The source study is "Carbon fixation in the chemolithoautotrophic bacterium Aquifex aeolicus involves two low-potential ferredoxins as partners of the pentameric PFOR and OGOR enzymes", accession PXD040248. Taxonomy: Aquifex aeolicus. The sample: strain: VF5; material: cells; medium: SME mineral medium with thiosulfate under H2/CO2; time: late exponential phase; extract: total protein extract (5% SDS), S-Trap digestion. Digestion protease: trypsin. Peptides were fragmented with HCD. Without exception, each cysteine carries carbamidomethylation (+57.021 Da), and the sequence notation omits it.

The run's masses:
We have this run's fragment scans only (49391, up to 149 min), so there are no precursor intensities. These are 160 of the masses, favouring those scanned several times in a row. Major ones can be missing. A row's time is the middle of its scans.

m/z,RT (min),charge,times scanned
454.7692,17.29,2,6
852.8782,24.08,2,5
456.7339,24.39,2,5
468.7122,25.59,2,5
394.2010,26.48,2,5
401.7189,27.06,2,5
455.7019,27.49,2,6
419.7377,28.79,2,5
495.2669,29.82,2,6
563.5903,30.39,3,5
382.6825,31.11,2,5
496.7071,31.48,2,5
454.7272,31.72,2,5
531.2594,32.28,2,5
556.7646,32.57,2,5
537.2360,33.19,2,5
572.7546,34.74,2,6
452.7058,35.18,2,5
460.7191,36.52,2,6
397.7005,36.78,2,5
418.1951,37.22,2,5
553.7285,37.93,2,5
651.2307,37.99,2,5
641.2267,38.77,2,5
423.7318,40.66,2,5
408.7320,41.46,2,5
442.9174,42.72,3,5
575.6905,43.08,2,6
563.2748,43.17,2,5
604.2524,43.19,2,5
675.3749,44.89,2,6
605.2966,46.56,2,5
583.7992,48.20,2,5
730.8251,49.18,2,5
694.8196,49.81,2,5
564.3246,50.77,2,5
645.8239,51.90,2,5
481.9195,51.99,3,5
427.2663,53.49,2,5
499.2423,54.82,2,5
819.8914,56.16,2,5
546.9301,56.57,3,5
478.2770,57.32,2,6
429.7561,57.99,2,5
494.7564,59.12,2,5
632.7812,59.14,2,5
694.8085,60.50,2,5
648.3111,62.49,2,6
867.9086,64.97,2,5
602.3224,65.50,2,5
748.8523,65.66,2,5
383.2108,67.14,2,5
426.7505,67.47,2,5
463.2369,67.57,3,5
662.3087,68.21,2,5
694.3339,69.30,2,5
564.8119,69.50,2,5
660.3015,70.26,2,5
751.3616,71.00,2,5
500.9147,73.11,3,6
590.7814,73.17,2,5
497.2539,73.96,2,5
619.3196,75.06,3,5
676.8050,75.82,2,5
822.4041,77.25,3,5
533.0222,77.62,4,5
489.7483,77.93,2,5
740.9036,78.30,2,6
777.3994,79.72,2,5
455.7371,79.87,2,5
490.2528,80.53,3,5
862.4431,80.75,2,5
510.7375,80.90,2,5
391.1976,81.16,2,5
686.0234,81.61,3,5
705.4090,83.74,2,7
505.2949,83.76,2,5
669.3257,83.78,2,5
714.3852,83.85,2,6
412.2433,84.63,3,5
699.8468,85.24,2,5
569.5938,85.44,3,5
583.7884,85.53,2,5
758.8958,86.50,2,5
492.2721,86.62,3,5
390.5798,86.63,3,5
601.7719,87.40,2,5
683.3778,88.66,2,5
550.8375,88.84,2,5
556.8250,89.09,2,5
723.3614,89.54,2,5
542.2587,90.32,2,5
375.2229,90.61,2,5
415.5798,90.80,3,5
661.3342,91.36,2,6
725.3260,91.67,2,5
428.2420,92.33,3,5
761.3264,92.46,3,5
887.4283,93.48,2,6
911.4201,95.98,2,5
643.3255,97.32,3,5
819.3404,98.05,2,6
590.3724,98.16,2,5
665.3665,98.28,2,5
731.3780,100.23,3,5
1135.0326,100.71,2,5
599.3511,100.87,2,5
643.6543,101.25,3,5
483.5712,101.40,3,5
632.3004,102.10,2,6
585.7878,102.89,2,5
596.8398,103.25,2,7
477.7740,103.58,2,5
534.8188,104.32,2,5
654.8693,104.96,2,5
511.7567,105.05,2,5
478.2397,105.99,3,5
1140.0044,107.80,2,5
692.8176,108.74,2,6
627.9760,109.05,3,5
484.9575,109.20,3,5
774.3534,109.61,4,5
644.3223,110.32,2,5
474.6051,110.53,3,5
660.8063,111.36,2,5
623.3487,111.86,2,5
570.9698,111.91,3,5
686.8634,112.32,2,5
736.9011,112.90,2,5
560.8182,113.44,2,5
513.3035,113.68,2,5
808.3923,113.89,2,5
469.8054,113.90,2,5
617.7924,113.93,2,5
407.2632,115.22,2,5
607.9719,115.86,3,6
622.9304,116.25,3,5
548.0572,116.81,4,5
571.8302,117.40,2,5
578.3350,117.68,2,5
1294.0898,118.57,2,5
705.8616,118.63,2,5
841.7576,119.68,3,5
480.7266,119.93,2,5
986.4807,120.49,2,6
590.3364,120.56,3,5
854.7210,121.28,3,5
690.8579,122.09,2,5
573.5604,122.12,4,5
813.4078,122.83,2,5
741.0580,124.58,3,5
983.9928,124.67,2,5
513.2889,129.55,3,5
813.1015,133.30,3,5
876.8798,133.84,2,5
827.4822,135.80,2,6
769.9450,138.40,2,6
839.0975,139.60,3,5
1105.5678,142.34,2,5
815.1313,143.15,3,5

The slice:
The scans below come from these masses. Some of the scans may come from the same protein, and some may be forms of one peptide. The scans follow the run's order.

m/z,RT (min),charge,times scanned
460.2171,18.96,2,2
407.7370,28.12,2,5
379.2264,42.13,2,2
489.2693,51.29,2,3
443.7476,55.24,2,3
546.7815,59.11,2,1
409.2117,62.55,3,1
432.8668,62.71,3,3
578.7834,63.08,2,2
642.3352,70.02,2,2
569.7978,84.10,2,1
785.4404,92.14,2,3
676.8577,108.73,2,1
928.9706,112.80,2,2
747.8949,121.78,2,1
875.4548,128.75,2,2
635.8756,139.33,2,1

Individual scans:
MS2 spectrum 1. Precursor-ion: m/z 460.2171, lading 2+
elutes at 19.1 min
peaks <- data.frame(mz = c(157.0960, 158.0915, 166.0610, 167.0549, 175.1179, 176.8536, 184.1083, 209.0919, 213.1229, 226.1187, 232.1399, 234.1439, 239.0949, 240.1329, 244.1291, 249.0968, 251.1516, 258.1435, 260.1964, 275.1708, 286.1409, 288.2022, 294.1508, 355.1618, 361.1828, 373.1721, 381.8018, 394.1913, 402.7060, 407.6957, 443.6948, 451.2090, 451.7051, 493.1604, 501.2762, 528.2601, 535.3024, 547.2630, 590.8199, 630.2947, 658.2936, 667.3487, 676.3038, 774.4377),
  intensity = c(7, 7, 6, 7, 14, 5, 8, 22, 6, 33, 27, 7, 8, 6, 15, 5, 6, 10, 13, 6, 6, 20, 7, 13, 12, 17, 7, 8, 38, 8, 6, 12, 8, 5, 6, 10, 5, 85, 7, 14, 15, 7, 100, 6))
Peaks accounted for: 158.0915: y1-NH3; 175.1179: y1; 226.1187: b2-H2O; 232.1399: y2; 240.1329: internal KE-H2O; 244.1291: b2; 258.1435: internal KE; 355.1618: b3-H2O; 361.1828: y3; 373.1721: b3; 394.1913: y6-NH3^2+; 402.7060: y6^2+; 451.2090: p-H2O^2+; 451.7051: p-NH3^2+; 547.2630: y4; 658.2936: y5-H2O; 676.3038: y5
Rank 1: DKEWEGR, 99%
From: Large ribosomal subunit protein uL10 (rplJ, O67760)

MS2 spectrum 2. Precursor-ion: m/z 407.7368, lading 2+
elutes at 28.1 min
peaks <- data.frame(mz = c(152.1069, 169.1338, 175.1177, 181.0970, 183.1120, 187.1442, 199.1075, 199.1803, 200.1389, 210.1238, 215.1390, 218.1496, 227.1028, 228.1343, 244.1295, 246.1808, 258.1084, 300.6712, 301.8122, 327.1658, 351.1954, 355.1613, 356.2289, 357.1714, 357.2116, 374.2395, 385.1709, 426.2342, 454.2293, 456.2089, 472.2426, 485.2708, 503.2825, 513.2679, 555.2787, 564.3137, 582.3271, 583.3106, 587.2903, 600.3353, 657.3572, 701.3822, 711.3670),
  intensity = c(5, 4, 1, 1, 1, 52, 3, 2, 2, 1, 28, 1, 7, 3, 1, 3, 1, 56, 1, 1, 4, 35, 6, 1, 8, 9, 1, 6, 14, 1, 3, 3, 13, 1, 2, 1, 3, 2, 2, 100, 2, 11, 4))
Peaks accounted for: 181.0970: internal TP-H2O; 187.1442: a2; 199.1075: internal TP; 200.1389: internal QV-CO; 215.1390: b2; 227.1028: internal PE; 228.1343: internal QV; 246.1808: y2; 258.1084: internal EQ; 300.6712: y5^2+; 351.1954: y6^2+; 355.1613: internal PEQ; 356.2289: y3-H2O; 357.2116: y3-NH3; 374.2395: y3; 454.2293: internal PEQV; 456.2089: internal TPEQ; 485.2708: y4-H2O; 503.2825: y4; 582.3271: y5-H2O; 583.3106: y5-NH3; 600.3353: y5; 701.3822: y6
Rank 1: ITPEQVK, 98%
From: Large ribosomal subunit protein uL10 (rplJ, O67760) (or a close relative)

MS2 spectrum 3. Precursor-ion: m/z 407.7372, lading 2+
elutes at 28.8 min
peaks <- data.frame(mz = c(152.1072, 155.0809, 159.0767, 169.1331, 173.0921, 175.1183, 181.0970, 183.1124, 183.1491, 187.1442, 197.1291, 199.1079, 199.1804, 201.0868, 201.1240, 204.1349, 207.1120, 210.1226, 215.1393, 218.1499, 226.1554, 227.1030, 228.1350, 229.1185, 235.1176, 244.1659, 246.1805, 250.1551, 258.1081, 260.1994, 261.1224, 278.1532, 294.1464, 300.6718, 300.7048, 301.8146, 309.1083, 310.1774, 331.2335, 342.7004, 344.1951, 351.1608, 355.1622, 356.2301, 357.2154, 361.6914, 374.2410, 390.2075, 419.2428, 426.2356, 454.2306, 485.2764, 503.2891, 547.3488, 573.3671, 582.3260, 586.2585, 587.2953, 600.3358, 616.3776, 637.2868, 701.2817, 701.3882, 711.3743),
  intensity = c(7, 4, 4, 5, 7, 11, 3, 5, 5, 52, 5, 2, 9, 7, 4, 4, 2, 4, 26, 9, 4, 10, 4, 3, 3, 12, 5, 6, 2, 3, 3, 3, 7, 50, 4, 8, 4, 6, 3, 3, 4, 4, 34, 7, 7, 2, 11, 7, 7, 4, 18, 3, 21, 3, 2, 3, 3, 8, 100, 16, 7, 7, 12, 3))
Same precursor as scan 2. Recurring here: scan 2's b2, y2, y3, y5, y5^2+ and y6.
Peaks accounted for: 181.0970: internal TP-H2O; 187.1442: a2; 197.1291: b2-H2O; 199.1079: internal TP; 215.1393: b2; 227.1030: internal PE; 228.1350: internal QV; 246.1805: y2; 258.1081: internal EQ; 300.6718: y5^2+; 355.1622: internal PEQ; 356.2301: y3-H2O; 357.2154: y3-NH3; 374.2410: y3; 454.2306: internal PEQV; 485.2764: y4-H2O; 582.3260: y5-H2O; 600.3358: y5; 701.3882: y6
Rank 1: ITPEQVK, 95%
From: Large ribosomal subunit protein uL10 (rplJ, O67760) (or a close relative)

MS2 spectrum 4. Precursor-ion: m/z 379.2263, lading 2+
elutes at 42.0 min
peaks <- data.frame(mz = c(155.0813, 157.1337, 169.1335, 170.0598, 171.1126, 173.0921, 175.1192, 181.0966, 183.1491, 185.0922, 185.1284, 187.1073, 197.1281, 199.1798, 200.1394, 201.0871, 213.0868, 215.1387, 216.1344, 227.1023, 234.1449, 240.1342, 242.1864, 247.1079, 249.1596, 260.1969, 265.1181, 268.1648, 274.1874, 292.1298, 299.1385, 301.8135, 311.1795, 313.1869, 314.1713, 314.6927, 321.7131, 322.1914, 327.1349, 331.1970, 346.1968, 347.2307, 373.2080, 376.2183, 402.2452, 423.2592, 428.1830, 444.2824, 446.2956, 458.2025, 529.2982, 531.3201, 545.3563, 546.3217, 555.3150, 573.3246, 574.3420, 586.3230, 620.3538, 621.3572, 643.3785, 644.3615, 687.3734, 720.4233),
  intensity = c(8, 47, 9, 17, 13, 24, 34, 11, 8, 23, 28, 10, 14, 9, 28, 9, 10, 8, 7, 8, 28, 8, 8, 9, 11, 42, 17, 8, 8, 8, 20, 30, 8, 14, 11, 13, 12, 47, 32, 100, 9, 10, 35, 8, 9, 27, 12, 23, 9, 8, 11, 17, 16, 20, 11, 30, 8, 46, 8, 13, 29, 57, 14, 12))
Peaks accounted for: 157.1337: a2; 185.1284: b2; 216.1344: y2-H2O; 234.1449: y2; 313.1869: y3-H2O; 314.1713: b3; 331.1970: y3; 444.2824: y4; 555.3150: y5-H2O; 573.3246: y5; 644.3615: y6
Rank 1: LAELPSK, 98%
From: Large ribosomal subunit protein uL10 (rplJ, O67760)

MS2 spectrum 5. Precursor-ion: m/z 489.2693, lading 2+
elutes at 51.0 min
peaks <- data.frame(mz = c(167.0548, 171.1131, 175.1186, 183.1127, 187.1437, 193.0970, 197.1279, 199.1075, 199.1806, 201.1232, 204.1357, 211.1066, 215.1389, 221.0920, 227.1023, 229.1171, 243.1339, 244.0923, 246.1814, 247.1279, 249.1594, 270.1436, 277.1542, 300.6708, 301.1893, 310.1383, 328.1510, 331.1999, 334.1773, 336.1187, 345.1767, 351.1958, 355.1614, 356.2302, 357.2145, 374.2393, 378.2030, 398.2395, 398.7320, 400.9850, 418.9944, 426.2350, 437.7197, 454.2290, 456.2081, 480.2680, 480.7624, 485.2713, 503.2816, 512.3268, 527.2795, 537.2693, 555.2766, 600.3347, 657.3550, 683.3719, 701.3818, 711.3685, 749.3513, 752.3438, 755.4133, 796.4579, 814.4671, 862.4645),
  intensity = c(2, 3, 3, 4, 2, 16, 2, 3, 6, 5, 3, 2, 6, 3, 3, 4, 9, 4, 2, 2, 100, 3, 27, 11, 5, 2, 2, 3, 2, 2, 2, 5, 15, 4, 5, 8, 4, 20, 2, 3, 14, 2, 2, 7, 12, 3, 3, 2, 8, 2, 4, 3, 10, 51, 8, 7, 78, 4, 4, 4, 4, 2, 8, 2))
Compared with scan 3, this peptide measures about 163.06 Da heavier. Shared peaks include that scan's y2, y3, y5, y5^2+ and y6. Shifted by that mass: that scan's b2 to 378.2030 (b3 here).
Peaks accounted for: 171.1131: internal TP-CO; 187.1437: internal IT-CO; 197.1279: internal IT-H2O; 199.1075: internal TP; 215.1389: internal IT; 227.1023: internal PE; 246.1814: y2; 249.1594: a2; 277.1542: b2; 300.6708: y5^2+; 310.1383: internal TPE-H2O; 328.1510: internal TPE; 351.1958: y6^2+; 355.1614: internal PEQ; 356.2302: y3-H2O; 357.2145: y3-NH3; 374.2393: y3; 378.2030: b3; 398.7320: y7-H2O^2+; 454.2290: internal PEQV; 456.2081: internal TPEQ; 480.2680: p-H2O^2+; 485.2713: y4-H2O; 503.2816: y4; 600.3347: y5; 683.3719: y6-H2O; 701.3818: y6; 796.4579: y7-H2O; 814.4671: y7
Rank 1: YITPEQVK, 99%
From: Large ribosomal subunit protein uL10 (rplJ, O67760)

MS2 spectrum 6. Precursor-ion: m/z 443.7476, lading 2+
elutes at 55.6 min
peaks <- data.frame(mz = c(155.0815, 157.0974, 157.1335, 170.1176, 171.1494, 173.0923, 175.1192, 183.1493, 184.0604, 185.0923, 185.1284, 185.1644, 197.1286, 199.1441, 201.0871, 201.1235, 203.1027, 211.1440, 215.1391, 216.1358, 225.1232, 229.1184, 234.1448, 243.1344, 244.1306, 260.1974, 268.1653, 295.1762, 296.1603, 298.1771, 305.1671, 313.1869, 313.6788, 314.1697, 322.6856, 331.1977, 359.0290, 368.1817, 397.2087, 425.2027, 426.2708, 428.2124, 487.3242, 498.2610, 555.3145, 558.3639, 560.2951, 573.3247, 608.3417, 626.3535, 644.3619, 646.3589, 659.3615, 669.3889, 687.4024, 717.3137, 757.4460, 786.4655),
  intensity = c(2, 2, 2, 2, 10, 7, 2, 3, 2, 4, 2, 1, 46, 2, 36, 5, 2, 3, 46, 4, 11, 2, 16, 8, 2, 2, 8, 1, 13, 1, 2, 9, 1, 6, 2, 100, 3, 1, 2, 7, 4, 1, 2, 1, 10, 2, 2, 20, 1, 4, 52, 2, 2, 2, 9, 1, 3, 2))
Against scan 4, the neutral mass is about 129.04 Da heavier. Shared peaks include that scan's y2, y3, y5 and y6. Moved by the same mass: scan 4's b2 to 314.1697 (b3 here).
Peaks accounted for: 157.0974: internal PS-CO; 157.1335: internal LA-CO; 173.0923: internal AE-CO; 183.1493: internal LP-CO; 185.0923: internal PS; 185.1284: internal LA; 201.0871: internal AE; 211.1440: internal LP; 215.1391: a2; 216.1358: y2-H2O; 225.1232: b2-H2O; 234.1448: y2; 243.1344: b2; 296.1603: b3-H2O; 298.1771: internal LPS; 313.1869: y3-H2O; 313.6788: y6-H2O^2+; 314.1697: b3; 322.6856: y6^2+; 331.1977: y3; 425.2027: b4-H2O; 426.2708: y4-H2O; 555.3145: y5-H2O; 573.3247: y5; 626.3535: y6-H2O; 644.3619: y6; 757.4460: y7
Rank 1: ELAELPSK, 99%
From: Large ribosomal subunit protein uL10 (rplJ, O67760)

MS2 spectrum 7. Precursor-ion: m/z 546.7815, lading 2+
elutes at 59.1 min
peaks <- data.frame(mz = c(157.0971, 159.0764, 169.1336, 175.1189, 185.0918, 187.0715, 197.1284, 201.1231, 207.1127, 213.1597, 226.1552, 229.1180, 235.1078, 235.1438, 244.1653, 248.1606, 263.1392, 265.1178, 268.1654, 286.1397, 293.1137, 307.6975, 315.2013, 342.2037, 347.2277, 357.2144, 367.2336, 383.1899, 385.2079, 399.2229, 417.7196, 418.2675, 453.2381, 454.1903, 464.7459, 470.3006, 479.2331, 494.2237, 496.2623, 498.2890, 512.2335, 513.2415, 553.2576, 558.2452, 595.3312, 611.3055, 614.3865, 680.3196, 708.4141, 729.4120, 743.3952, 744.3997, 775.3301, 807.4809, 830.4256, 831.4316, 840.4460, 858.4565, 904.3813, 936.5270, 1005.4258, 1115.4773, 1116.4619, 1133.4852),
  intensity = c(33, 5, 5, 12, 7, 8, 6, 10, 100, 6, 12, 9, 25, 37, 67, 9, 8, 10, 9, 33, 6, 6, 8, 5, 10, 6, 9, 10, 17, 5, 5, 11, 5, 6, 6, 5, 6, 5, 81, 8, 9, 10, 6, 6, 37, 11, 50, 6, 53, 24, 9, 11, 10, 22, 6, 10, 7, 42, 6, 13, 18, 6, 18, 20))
Peaks accounted for: 207.1127: a2; 235.1078: b2; 248.1606: y2; 268.1654: internal PVA; 307.6975: y6^2+; 347.2277: y3; 367.2336: internal PVAV; 383.1899: internal DPVA; 418.2675: y4; 614.3865: y6; 729.4120: y7; 840.4460: y8-H2O; 858.4565: y8
Rank 1: AYEDPVAVTK, 99%
From: Large ribosomal subunit protein uL10 (rplJ, O67760)

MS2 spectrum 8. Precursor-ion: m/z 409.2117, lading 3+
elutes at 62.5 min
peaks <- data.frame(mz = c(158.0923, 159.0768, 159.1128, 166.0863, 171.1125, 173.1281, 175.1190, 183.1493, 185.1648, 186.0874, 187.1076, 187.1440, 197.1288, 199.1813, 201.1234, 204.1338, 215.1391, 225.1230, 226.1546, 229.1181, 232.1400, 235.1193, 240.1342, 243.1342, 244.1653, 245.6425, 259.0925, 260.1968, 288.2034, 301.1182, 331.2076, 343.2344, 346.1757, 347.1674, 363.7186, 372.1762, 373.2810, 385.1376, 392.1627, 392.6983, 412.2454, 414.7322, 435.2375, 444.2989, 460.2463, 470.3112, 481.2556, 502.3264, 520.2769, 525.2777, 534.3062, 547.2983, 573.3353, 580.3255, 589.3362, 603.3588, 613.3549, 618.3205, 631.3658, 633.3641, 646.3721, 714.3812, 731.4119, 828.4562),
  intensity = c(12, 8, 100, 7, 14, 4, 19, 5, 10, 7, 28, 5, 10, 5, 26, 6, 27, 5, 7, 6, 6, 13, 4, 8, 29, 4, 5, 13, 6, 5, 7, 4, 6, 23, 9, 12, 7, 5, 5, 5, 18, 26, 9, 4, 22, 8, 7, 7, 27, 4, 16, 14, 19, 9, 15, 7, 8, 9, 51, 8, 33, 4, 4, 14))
Peaks accounted for: nothing assigned
Rank 1: none found

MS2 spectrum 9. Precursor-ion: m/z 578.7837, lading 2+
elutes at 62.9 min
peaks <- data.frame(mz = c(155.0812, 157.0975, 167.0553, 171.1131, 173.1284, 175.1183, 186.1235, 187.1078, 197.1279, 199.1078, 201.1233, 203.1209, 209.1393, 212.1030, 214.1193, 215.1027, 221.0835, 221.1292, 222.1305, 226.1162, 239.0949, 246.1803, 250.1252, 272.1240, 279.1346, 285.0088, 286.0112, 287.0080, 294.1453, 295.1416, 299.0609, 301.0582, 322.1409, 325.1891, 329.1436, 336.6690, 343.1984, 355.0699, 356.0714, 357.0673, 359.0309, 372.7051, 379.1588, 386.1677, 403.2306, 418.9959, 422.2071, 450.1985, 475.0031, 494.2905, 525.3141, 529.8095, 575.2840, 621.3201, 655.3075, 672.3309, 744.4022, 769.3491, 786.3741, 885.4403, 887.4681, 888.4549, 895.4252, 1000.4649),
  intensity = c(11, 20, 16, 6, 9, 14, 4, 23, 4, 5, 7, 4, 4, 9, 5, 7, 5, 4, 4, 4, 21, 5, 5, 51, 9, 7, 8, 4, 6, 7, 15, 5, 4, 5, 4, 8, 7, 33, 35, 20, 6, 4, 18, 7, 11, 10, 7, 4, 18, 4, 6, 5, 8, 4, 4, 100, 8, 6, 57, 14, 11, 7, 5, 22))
Peaks accounted for: 155.0812: internal PG; 157.0975: b2; 175.1183: y1; 186.1235: internal VN-CO; 187.1078: internal VD-CO; 212.1030: internal NP; 214.1193: internal VN; 215.1027: internal VD; 272.1240: b3; 279.1346: y5-H2O^2+; 329.1436: internal DVN; 336.6690: y6^2+; 403.2306: y3; 575.2840: y5; 655.3075: y6-NH3; 672.3309: y6; 769.3491: y7-NH3; 786.3741: y7; 885.4403: y8; 1000.4649: y9
Rank 1: GVDVNPGDVER, 99%
From: nicotinamidase (pncA, O67117)

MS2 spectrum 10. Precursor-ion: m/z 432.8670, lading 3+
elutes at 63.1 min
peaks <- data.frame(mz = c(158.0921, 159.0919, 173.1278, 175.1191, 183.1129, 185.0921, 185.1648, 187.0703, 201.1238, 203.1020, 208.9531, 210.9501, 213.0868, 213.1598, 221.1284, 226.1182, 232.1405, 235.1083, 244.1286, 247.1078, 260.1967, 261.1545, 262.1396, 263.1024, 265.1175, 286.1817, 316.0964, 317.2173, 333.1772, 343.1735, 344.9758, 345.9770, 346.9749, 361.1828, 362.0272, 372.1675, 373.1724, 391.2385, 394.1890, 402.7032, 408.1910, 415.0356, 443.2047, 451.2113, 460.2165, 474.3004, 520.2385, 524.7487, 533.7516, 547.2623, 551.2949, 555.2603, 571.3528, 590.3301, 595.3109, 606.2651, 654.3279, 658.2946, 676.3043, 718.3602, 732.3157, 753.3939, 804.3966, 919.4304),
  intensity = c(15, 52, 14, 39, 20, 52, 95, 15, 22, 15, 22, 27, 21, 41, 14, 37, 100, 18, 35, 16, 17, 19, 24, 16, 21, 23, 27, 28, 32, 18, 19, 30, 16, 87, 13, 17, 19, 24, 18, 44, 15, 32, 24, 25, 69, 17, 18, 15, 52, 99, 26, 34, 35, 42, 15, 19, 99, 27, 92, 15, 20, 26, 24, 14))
Against scan 1, the neutral mass is about 377.16 Da heavier. Shared peaks include that scan's y1, y2, y3, y4, y5 and y6^2+.
Peaks accounted for: 158.0921: y1-NH3; 159.0919: W immonium; 175.1191: y1; 187.0703: internal EG; 203.1020: a2; 213.0868: b2-H2O; 232.1405: y2; 235.1083: internal FD-CO; 244.1286: internal DK; 263.1024: internal FD; 343.1735: y3-H2O; 361.1828: y3; 373.1724: internal DKE; 394.1890: y6-NH3^2+; 402.7032: y6^2+; 451.2113: y7-H2O^2+; 460.2165: y7^2+; 520.2385: internal FDKE; 524.7487: y8-H2O^2+; 533.7516: y8^2+; 547.2623: y4; 658.2946: y5-H2O; 676.3043: y5; 732.3157: b6-H2O; 804.3966: y6; 919.4304: y7
Rank 1: ETFDKEWEGR, 99%
From: Large ribosomal subunit protein uL10 (rplJ, O67760)

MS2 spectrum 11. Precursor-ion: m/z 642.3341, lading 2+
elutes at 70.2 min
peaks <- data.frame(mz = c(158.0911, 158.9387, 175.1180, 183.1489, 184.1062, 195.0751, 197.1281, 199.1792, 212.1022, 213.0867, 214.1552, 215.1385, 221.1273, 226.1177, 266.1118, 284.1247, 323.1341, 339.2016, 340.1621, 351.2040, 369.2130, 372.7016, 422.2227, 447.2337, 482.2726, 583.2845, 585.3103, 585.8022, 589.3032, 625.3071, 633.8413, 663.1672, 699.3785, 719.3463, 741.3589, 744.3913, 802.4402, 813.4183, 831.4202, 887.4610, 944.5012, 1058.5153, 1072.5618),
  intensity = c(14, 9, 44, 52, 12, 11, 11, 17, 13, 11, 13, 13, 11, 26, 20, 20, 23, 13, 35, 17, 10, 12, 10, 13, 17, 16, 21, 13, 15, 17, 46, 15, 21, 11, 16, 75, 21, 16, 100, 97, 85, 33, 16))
Peaks accounted for: 158.0911: y1-NH3; 175.1180: y1; 184.1062: a2; 195.0751: b2-NH3; 197.1281: internal TI-H2O; 212.1022: b2; 215.1385: internal TI; 226.1177: internal PQ; 323.1341: b3-NH3; 339.2016: internal PQI; 340.1621: b3; 372.7016: y6^2+; 585.3103: y10^2+; 744.3913: y6; 813.4183: y7-H2O; 831.4202: y7; 944.5012: y8; 1072.5618: y9
Rank 1: NPQISPETIER, 99%
From: Transporter (OppBC family) (oppB, O66777)

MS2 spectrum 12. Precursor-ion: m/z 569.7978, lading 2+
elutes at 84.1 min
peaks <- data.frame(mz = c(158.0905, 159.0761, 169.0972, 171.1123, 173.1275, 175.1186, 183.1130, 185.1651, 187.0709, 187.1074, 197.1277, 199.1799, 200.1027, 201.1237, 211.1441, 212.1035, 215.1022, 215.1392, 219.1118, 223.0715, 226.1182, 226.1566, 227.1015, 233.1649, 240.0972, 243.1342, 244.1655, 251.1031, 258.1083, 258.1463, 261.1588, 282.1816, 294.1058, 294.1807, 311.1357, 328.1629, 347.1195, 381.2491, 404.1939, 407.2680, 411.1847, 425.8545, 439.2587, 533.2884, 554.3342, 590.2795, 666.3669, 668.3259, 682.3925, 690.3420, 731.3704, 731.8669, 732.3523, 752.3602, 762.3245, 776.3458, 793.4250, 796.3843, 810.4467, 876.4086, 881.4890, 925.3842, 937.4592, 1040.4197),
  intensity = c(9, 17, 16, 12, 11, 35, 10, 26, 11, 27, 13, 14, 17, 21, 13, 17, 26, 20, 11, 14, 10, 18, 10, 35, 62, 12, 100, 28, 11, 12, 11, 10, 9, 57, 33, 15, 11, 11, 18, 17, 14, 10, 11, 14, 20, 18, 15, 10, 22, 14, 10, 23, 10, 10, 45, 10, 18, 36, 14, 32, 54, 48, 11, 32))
Peaks accounted for: 240.0972: b2-H2O; 258.1083: b2; 294.1807: y2; 311.1357: b3-H2O; 328.1629: internal QAQ; 404.1939: internal QQF; 407.2680: y3; 554.3342: y4; 682.3925: y5; 793.4250: y6-NH3; 810.4467: y6; 881.4890: y7
Rank 1: EQAQQFIFK, 99%
From: Protein aq_1857 (aq_1857, O67709)

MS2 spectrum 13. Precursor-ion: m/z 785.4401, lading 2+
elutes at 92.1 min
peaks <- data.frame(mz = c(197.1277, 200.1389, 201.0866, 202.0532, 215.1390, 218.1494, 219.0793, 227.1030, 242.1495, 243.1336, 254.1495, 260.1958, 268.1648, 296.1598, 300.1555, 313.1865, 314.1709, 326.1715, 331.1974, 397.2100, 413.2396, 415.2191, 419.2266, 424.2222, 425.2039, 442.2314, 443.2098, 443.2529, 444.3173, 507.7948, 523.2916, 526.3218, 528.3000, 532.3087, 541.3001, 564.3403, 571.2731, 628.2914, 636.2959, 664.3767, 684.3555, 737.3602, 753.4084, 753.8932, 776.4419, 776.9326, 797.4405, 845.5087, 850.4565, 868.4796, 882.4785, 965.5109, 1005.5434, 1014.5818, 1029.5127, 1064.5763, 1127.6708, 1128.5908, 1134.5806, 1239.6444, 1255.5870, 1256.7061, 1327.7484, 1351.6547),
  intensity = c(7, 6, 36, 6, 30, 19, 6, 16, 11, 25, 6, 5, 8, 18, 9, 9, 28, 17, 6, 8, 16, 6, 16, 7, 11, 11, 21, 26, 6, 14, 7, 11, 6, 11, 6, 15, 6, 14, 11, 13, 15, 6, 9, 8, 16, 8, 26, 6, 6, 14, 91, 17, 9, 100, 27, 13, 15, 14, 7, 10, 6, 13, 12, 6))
Compared with scan 6, the neutral mass is about 683.39 Da heavier. The peaks in common include scan 6's b2 and b3. Shifted by that mass, divided by the ion's charge: scan 6's y3 to 1014.5818 (y9 here), y5 to 1256.7061 (y11 here), y6 to 1327.7484 (y12 here), y6^2+ to 664.3767 (y12^2+ here).
Peaks accounted for: 200.1389: y2-H2O; 215.1390: a2; 218.1494: y2; 243.1336: b2; 296.1598: b3-H2O; 313.1865: internal PSK; 314.1709: b3; 415.2191: a4; 425.2039: b4-H2O; 443.2098: b4; 444.3173: y4; 507.7948: y9^2+; 564.3403: y10^2+; 571.2731: internal PSKEE; 664.3767: y12^2+; 684.3555: internal PSKEEL; 776.4419: p-H2O^2+; 776.9326: p-NH3^2+; 868.4796: b8; 1014.5818: y9; 1127.6708: y10; 1239.6444: b11; 1256.7061: y11; 1327.7484: y12
Rank 1: ELAELPSKEELIAK, 99%
From: Large ribosomal subunit protein uL10 (rplJ, O67760)
Probably mixed in: EALQVM(+15.99)PGGVNSPVR/2 at m/z 785.41, with 201.0866: b2; 442.2314: b4; 541.3001: b5; 882.4785: y9; 1029.5127: y10

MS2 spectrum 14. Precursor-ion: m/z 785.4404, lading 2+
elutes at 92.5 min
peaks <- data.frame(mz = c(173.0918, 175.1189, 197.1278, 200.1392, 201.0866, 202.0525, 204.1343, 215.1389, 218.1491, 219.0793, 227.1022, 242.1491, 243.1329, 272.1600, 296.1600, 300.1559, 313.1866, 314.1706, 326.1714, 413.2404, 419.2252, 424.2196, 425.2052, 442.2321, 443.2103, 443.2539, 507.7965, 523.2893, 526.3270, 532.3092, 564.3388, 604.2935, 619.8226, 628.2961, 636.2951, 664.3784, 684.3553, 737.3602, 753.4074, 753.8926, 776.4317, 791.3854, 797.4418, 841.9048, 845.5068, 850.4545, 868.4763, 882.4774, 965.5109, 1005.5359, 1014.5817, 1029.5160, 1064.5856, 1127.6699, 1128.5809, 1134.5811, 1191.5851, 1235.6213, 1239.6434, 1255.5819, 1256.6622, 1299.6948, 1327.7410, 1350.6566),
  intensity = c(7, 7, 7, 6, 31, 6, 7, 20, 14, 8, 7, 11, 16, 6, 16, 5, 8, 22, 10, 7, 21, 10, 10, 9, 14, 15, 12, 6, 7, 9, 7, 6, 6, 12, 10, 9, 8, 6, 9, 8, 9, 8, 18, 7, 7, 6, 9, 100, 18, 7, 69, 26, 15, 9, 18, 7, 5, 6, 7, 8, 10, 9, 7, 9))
The same precursor as scan 13 and at about the same time. Shared peaks include that scan's b11, y2, y9, y9^2+, y10, y10^2+, y12 and y12^2+.
Peaks accounted for: 200.1392: y2-H2O; 215.1389: a2; 218.1491: y2; 243.1329: b2; 296.1600: b3-H2O; 313.1866: internal PSK; 314.1706: b3; 425.2052: b4-H2O; 443.2103: b4; 507.7965: y9^2+; 564.3388: y10^2+; 664.3784: y12^2+; 684.3553: internal PSKEEL; 776.4317: p-H2O^2+; 850.4545: b8-H2O; 868.4763: b8; 1014.5817: y9; 1127.6699: y10; 1239.6434: b11; 1327.7410: y12
Rank 1: ELAELPSKEELIAK, 99%
From: Large ribosomal subunit protein uL10 (rplJ, O67760)
Probably mixed in: EALQVM(+15.99)PGGVNSPVR/2 at m/z 785.41, with 175.1189: y1; 201.0866: b2; 442.2321: b4; 882.4774: y9; 1029.5160: y10; 1128.5809: y11

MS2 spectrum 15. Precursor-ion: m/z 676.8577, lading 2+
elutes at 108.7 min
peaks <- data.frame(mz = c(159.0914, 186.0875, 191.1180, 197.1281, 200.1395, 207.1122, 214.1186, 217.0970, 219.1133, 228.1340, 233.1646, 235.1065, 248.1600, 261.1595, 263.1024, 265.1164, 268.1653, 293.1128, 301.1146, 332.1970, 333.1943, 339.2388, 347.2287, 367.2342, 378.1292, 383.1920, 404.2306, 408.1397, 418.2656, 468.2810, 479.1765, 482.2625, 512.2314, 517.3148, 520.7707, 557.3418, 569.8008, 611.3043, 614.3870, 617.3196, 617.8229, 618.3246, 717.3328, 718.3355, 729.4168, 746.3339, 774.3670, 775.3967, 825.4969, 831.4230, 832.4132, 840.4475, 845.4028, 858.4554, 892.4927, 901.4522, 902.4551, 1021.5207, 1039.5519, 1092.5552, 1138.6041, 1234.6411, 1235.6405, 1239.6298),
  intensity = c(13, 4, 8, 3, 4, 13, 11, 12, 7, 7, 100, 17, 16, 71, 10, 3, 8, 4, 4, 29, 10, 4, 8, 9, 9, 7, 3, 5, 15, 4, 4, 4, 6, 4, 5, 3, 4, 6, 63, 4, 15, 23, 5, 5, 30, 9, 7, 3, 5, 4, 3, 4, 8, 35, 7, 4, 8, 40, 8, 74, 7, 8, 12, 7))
Against scan 7, the neutral mass is about 260.15 Da heavier. The peaks in common include scan 7's y2, y3, y4, y6, y7 and y8.
Peaks accounted for: 191.1180: internal FA-CO; 197.1281: internal PV; 207.1122: internal AY-CO; 219.1133: internal FA; 233.1646: a2; 235.1065: internal AY; 248.1600: y2; 261.1595: b2; 265.1164: internal YE-CO; 268.1653: internal PVA; 293.1128: internal YE; 332.1970: b3; 347.2287: y3; 367.2342: internal PVAV; 383.1920: internal DPVA; 408.1397: internal YED; 418.2656: y4; 468.2810: internal PVAVT; 479.1765: internal AYED; 614.3870: y6; 729.4168: y7; 840.4475: y8-H2O; 858.4554: y8; 1021.5207: y9; 1092.5552: y10; 1239.6298: y11
Rank 1: LFAYEDPVAVTK, 99%
From: Large ribosomal subunit protein uL10 (rplJ, O67760)

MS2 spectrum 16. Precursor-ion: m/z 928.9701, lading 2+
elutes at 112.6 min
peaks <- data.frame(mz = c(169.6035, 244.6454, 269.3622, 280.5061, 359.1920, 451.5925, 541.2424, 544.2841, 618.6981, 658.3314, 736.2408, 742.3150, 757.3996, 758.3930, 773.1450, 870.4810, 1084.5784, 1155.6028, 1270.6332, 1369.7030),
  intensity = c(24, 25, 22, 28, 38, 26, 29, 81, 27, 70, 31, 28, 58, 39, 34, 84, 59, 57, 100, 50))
Peaks accounted for: 359.1920: b4; 544.2841: y5; 658.3314: y6; 757.3996: y7; 870.4810: y8; 1084.5784: y10; 1155.6028: y11; 1270.6332: y12; 1369.7030: y13
Rank 1: GSITEVDADVIVNPANSR, 99%
From: Uncharacterized protein aq_987 (aq_987, O67112)

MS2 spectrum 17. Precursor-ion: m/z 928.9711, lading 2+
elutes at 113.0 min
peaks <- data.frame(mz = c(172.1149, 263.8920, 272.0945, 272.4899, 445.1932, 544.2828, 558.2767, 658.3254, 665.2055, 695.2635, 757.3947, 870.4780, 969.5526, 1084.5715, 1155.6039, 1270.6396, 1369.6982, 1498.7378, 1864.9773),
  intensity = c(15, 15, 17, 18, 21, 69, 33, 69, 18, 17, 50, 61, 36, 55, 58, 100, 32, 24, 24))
Same precursor as scan 16 and at about the same time. Recurring here: that scan's y5, y6, y7, y8, y10, y11, y12 and y13.
Peaks accounted for: 445.1932: internal TEVD; 544.2828: y5; 658.3254: y6; 757.3947: y7; 870.4780: y8; 969.5526: y9; 1084.5715: y10; 1155.6039: y11; 1270.6396: y12; 1369.6982: y13; 1498.7378: y14
Rank 1: GSITEVDADVIVNPANSR, 99%
From: Uncharacterized protein aq_987 (aq_987, O67112)

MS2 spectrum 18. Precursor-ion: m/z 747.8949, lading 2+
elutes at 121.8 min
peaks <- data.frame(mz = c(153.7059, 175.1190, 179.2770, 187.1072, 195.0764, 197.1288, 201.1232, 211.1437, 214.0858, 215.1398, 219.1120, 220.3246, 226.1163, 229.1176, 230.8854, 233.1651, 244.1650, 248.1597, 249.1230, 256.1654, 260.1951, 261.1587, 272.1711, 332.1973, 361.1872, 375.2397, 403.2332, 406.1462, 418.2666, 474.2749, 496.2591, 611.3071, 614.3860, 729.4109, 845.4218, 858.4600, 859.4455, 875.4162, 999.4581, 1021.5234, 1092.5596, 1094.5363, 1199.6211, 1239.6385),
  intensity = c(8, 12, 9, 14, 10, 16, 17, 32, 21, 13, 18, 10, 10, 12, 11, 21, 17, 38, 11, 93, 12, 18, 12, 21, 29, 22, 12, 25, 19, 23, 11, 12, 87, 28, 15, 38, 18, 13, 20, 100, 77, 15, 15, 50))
Relative to scan 15, this peptide measures about 142.07 Da heavier. Recurring here: that scan's y2, y4, y6, y7, y8, y9, y10 and y11. Shifted by that mass: that scan's b2 to 403.2332 (b4 here), b3 to 474.2749 (b5 here).
Peaks accounted for: 197.1288: internal PV; 201.1232: internal VT; 219.1120: internal FA; 233.1651: internal LF-CO; 248.1597: y2; 256.1654: b3; 261.1587: internal LF; 332.1973: internal ALF; 375.2397: a4; 403.2332: b4; 418.2666: y4; 474.2749: b5; 611.3071: y11-H2O^2+; 614.3860: y6; 729.4109: y7; 858.4600: y8; 1021.5234: y9; 1092.5596: y10; 1239.6385: y11
Rank 1: AALFAYEDPVAVTK, 99%
From: Large ribosomal subunit protein uL10 (rplJ, O67760)

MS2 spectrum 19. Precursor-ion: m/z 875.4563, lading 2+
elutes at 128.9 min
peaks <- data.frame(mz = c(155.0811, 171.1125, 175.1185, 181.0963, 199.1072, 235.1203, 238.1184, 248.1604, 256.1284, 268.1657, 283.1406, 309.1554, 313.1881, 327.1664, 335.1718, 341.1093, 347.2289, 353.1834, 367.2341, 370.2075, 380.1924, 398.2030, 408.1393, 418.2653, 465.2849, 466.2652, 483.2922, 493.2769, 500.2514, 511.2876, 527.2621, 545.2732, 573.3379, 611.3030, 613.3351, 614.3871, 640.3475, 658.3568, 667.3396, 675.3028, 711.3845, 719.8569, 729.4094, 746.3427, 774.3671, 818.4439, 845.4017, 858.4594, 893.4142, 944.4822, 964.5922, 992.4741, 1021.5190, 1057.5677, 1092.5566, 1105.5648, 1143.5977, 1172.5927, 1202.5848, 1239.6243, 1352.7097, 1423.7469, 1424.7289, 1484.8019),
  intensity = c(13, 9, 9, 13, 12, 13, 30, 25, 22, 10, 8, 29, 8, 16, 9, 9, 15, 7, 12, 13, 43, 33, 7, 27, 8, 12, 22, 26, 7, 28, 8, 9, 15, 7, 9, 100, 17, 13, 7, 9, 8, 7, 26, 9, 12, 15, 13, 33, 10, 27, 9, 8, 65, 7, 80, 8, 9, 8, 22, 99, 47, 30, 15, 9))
Relative to scan 18, this peptide measures about 255.12 Da heavier. Shared peaks include that scan's y2, y4, y6, y7, y8, y10 and y11. Shifted by that mass: scan 18's b3 to 511.2876 (b6 here), b4 to 658.3568 (b7 here).
Peaks accounted for: 155.0811: b2; 171.1125: internal VA; 181.0963: internal PT-H2O; 199.1072: internal PT; 238.1184: b3-H2O; 248.1604: y2; 256.1284: b3; 268.1657: internal PVA; 309.1554: b4-H2O; 327.1664: b4; 347.2289: y3; 367.2341: internal PVAV; 370.2075: a5; 380.1924: b5-H2O; 398.2030: b5; 408.1393: internal YED; 418.2653: y4; 483.2922: a6; 493.2769: b6-H2O; 511.2876: b6; 614.3871: y6; 640.3475: b7-H2O; 658.3568: b7; 711.3845: b8-H2O; 729.4094: y7; 858.4594: y8; 1092.5566: y10; 1239.6243: y11; 1352.7097: y12; 1423.7469: y13
Rank 1: GPTAALFAYEDPVAVTK, 99%
From: Large ribosomal subunit protein uL10 (rplJ, O67760)

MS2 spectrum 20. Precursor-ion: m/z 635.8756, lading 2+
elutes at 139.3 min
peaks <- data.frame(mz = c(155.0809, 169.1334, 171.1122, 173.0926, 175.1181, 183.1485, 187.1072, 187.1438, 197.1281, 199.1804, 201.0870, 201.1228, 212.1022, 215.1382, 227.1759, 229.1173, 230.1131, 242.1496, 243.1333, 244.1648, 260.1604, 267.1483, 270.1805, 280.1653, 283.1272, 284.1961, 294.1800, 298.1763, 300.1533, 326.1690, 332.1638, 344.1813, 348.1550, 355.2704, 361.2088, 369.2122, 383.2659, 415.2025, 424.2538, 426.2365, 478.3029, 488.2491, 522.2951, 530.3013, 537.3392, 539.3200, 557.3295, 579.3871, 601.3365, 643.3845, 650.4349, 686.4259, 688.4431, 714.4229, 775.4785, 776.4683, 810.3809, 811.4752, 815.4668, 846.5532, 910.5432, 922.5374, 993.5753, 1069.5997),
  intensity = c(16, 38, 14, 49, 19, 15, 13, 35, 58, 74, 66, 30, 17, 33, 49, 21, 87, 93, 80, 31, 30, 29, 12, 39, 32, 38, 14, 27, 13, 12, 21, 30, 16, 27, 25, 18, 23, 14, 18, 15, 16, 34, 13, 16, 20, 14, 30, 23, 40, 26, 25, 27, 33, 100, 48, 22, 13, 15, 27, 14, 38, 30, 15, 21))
Peaks accounted for: 199.1804: a2; 227.1759: b2; 242.1496: y2-H2O; 243.1333: y2-NH3; 260.1604: y2; 270.1805: internal LGV; 280.1653: internal PVT-H2O; 284.1961: b3; 298.1763: internal PVT; 332.1638: internal LM(+15.99)A; 344.1813: y3-NH3; 355.2704: a4; 361.2088: y3; 369.2122: internal APVT; 383.2659: b4; 415.2025: internal M(+15.99)APV; 426.2365: internal PVTQ; 539.3200: y5-H2O; 557.3295: y5; 579.3871: b6-CH4SO; 643.3845: b6; 686.4259: a7; 714.4229: b7; 811.4752: b8; 910.5432: b9; 993.5753: b10-H2O
Rank 1: LLGVLM(+15.99)APVTQL, 99%
From: Large ribosomal subunit protein uL10 (rplJ, O67760)

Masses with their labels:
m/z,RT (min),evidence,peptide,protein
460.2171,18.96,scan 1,DKEWEGR,rplJ
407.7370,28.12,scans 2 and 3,ITPEQVK,rplJ (or a close relative)
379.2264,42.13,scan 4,LAELPSK,rplJ
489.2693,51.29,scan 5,YITPEQVK,rplJ
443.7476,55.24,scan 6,ELAELPSK,rplJ
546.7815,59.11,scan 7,AYEDPVAVTK,rplJ
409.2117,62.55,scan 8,unassigned,-
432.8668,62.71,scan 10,ETFDKEWEGR,rplJ
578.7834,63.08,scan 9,GVDVNPGDVER,pncA
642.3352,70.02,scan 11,NPQISPETIER,oppB
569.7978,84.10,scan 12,EQAQQFIFK,aq_1857
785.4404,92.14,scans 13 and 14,ELAELPSKEELIAK,rplJ
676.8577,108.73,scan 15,LFAYEDPVAVTK,rplJ
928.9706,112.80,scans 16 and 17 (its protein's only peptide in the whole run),GSITEVDADVIVNPANSR,aq_987 (rests on one peptide)
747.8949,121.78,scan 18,AALFAYEDPVAVTK,rplJ
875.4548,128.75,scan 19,GPTAALFAYEDPVAVTK,rplJ
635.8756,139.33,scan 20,LLGVLM(+15.99)APVTQL,rplJ

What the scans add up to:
- Scans 1, 2, 3, 4, 5, 6, 7, 10, 13, 14, 15, 18, 19 and 20: 12 peptides of Large ribosomal subunit protein uL10 (rplJ, O67760). These scans cover residues 96-112, 120-129 and 139-172 of its 199 residues. 1 of the peptides could also come from a close relative.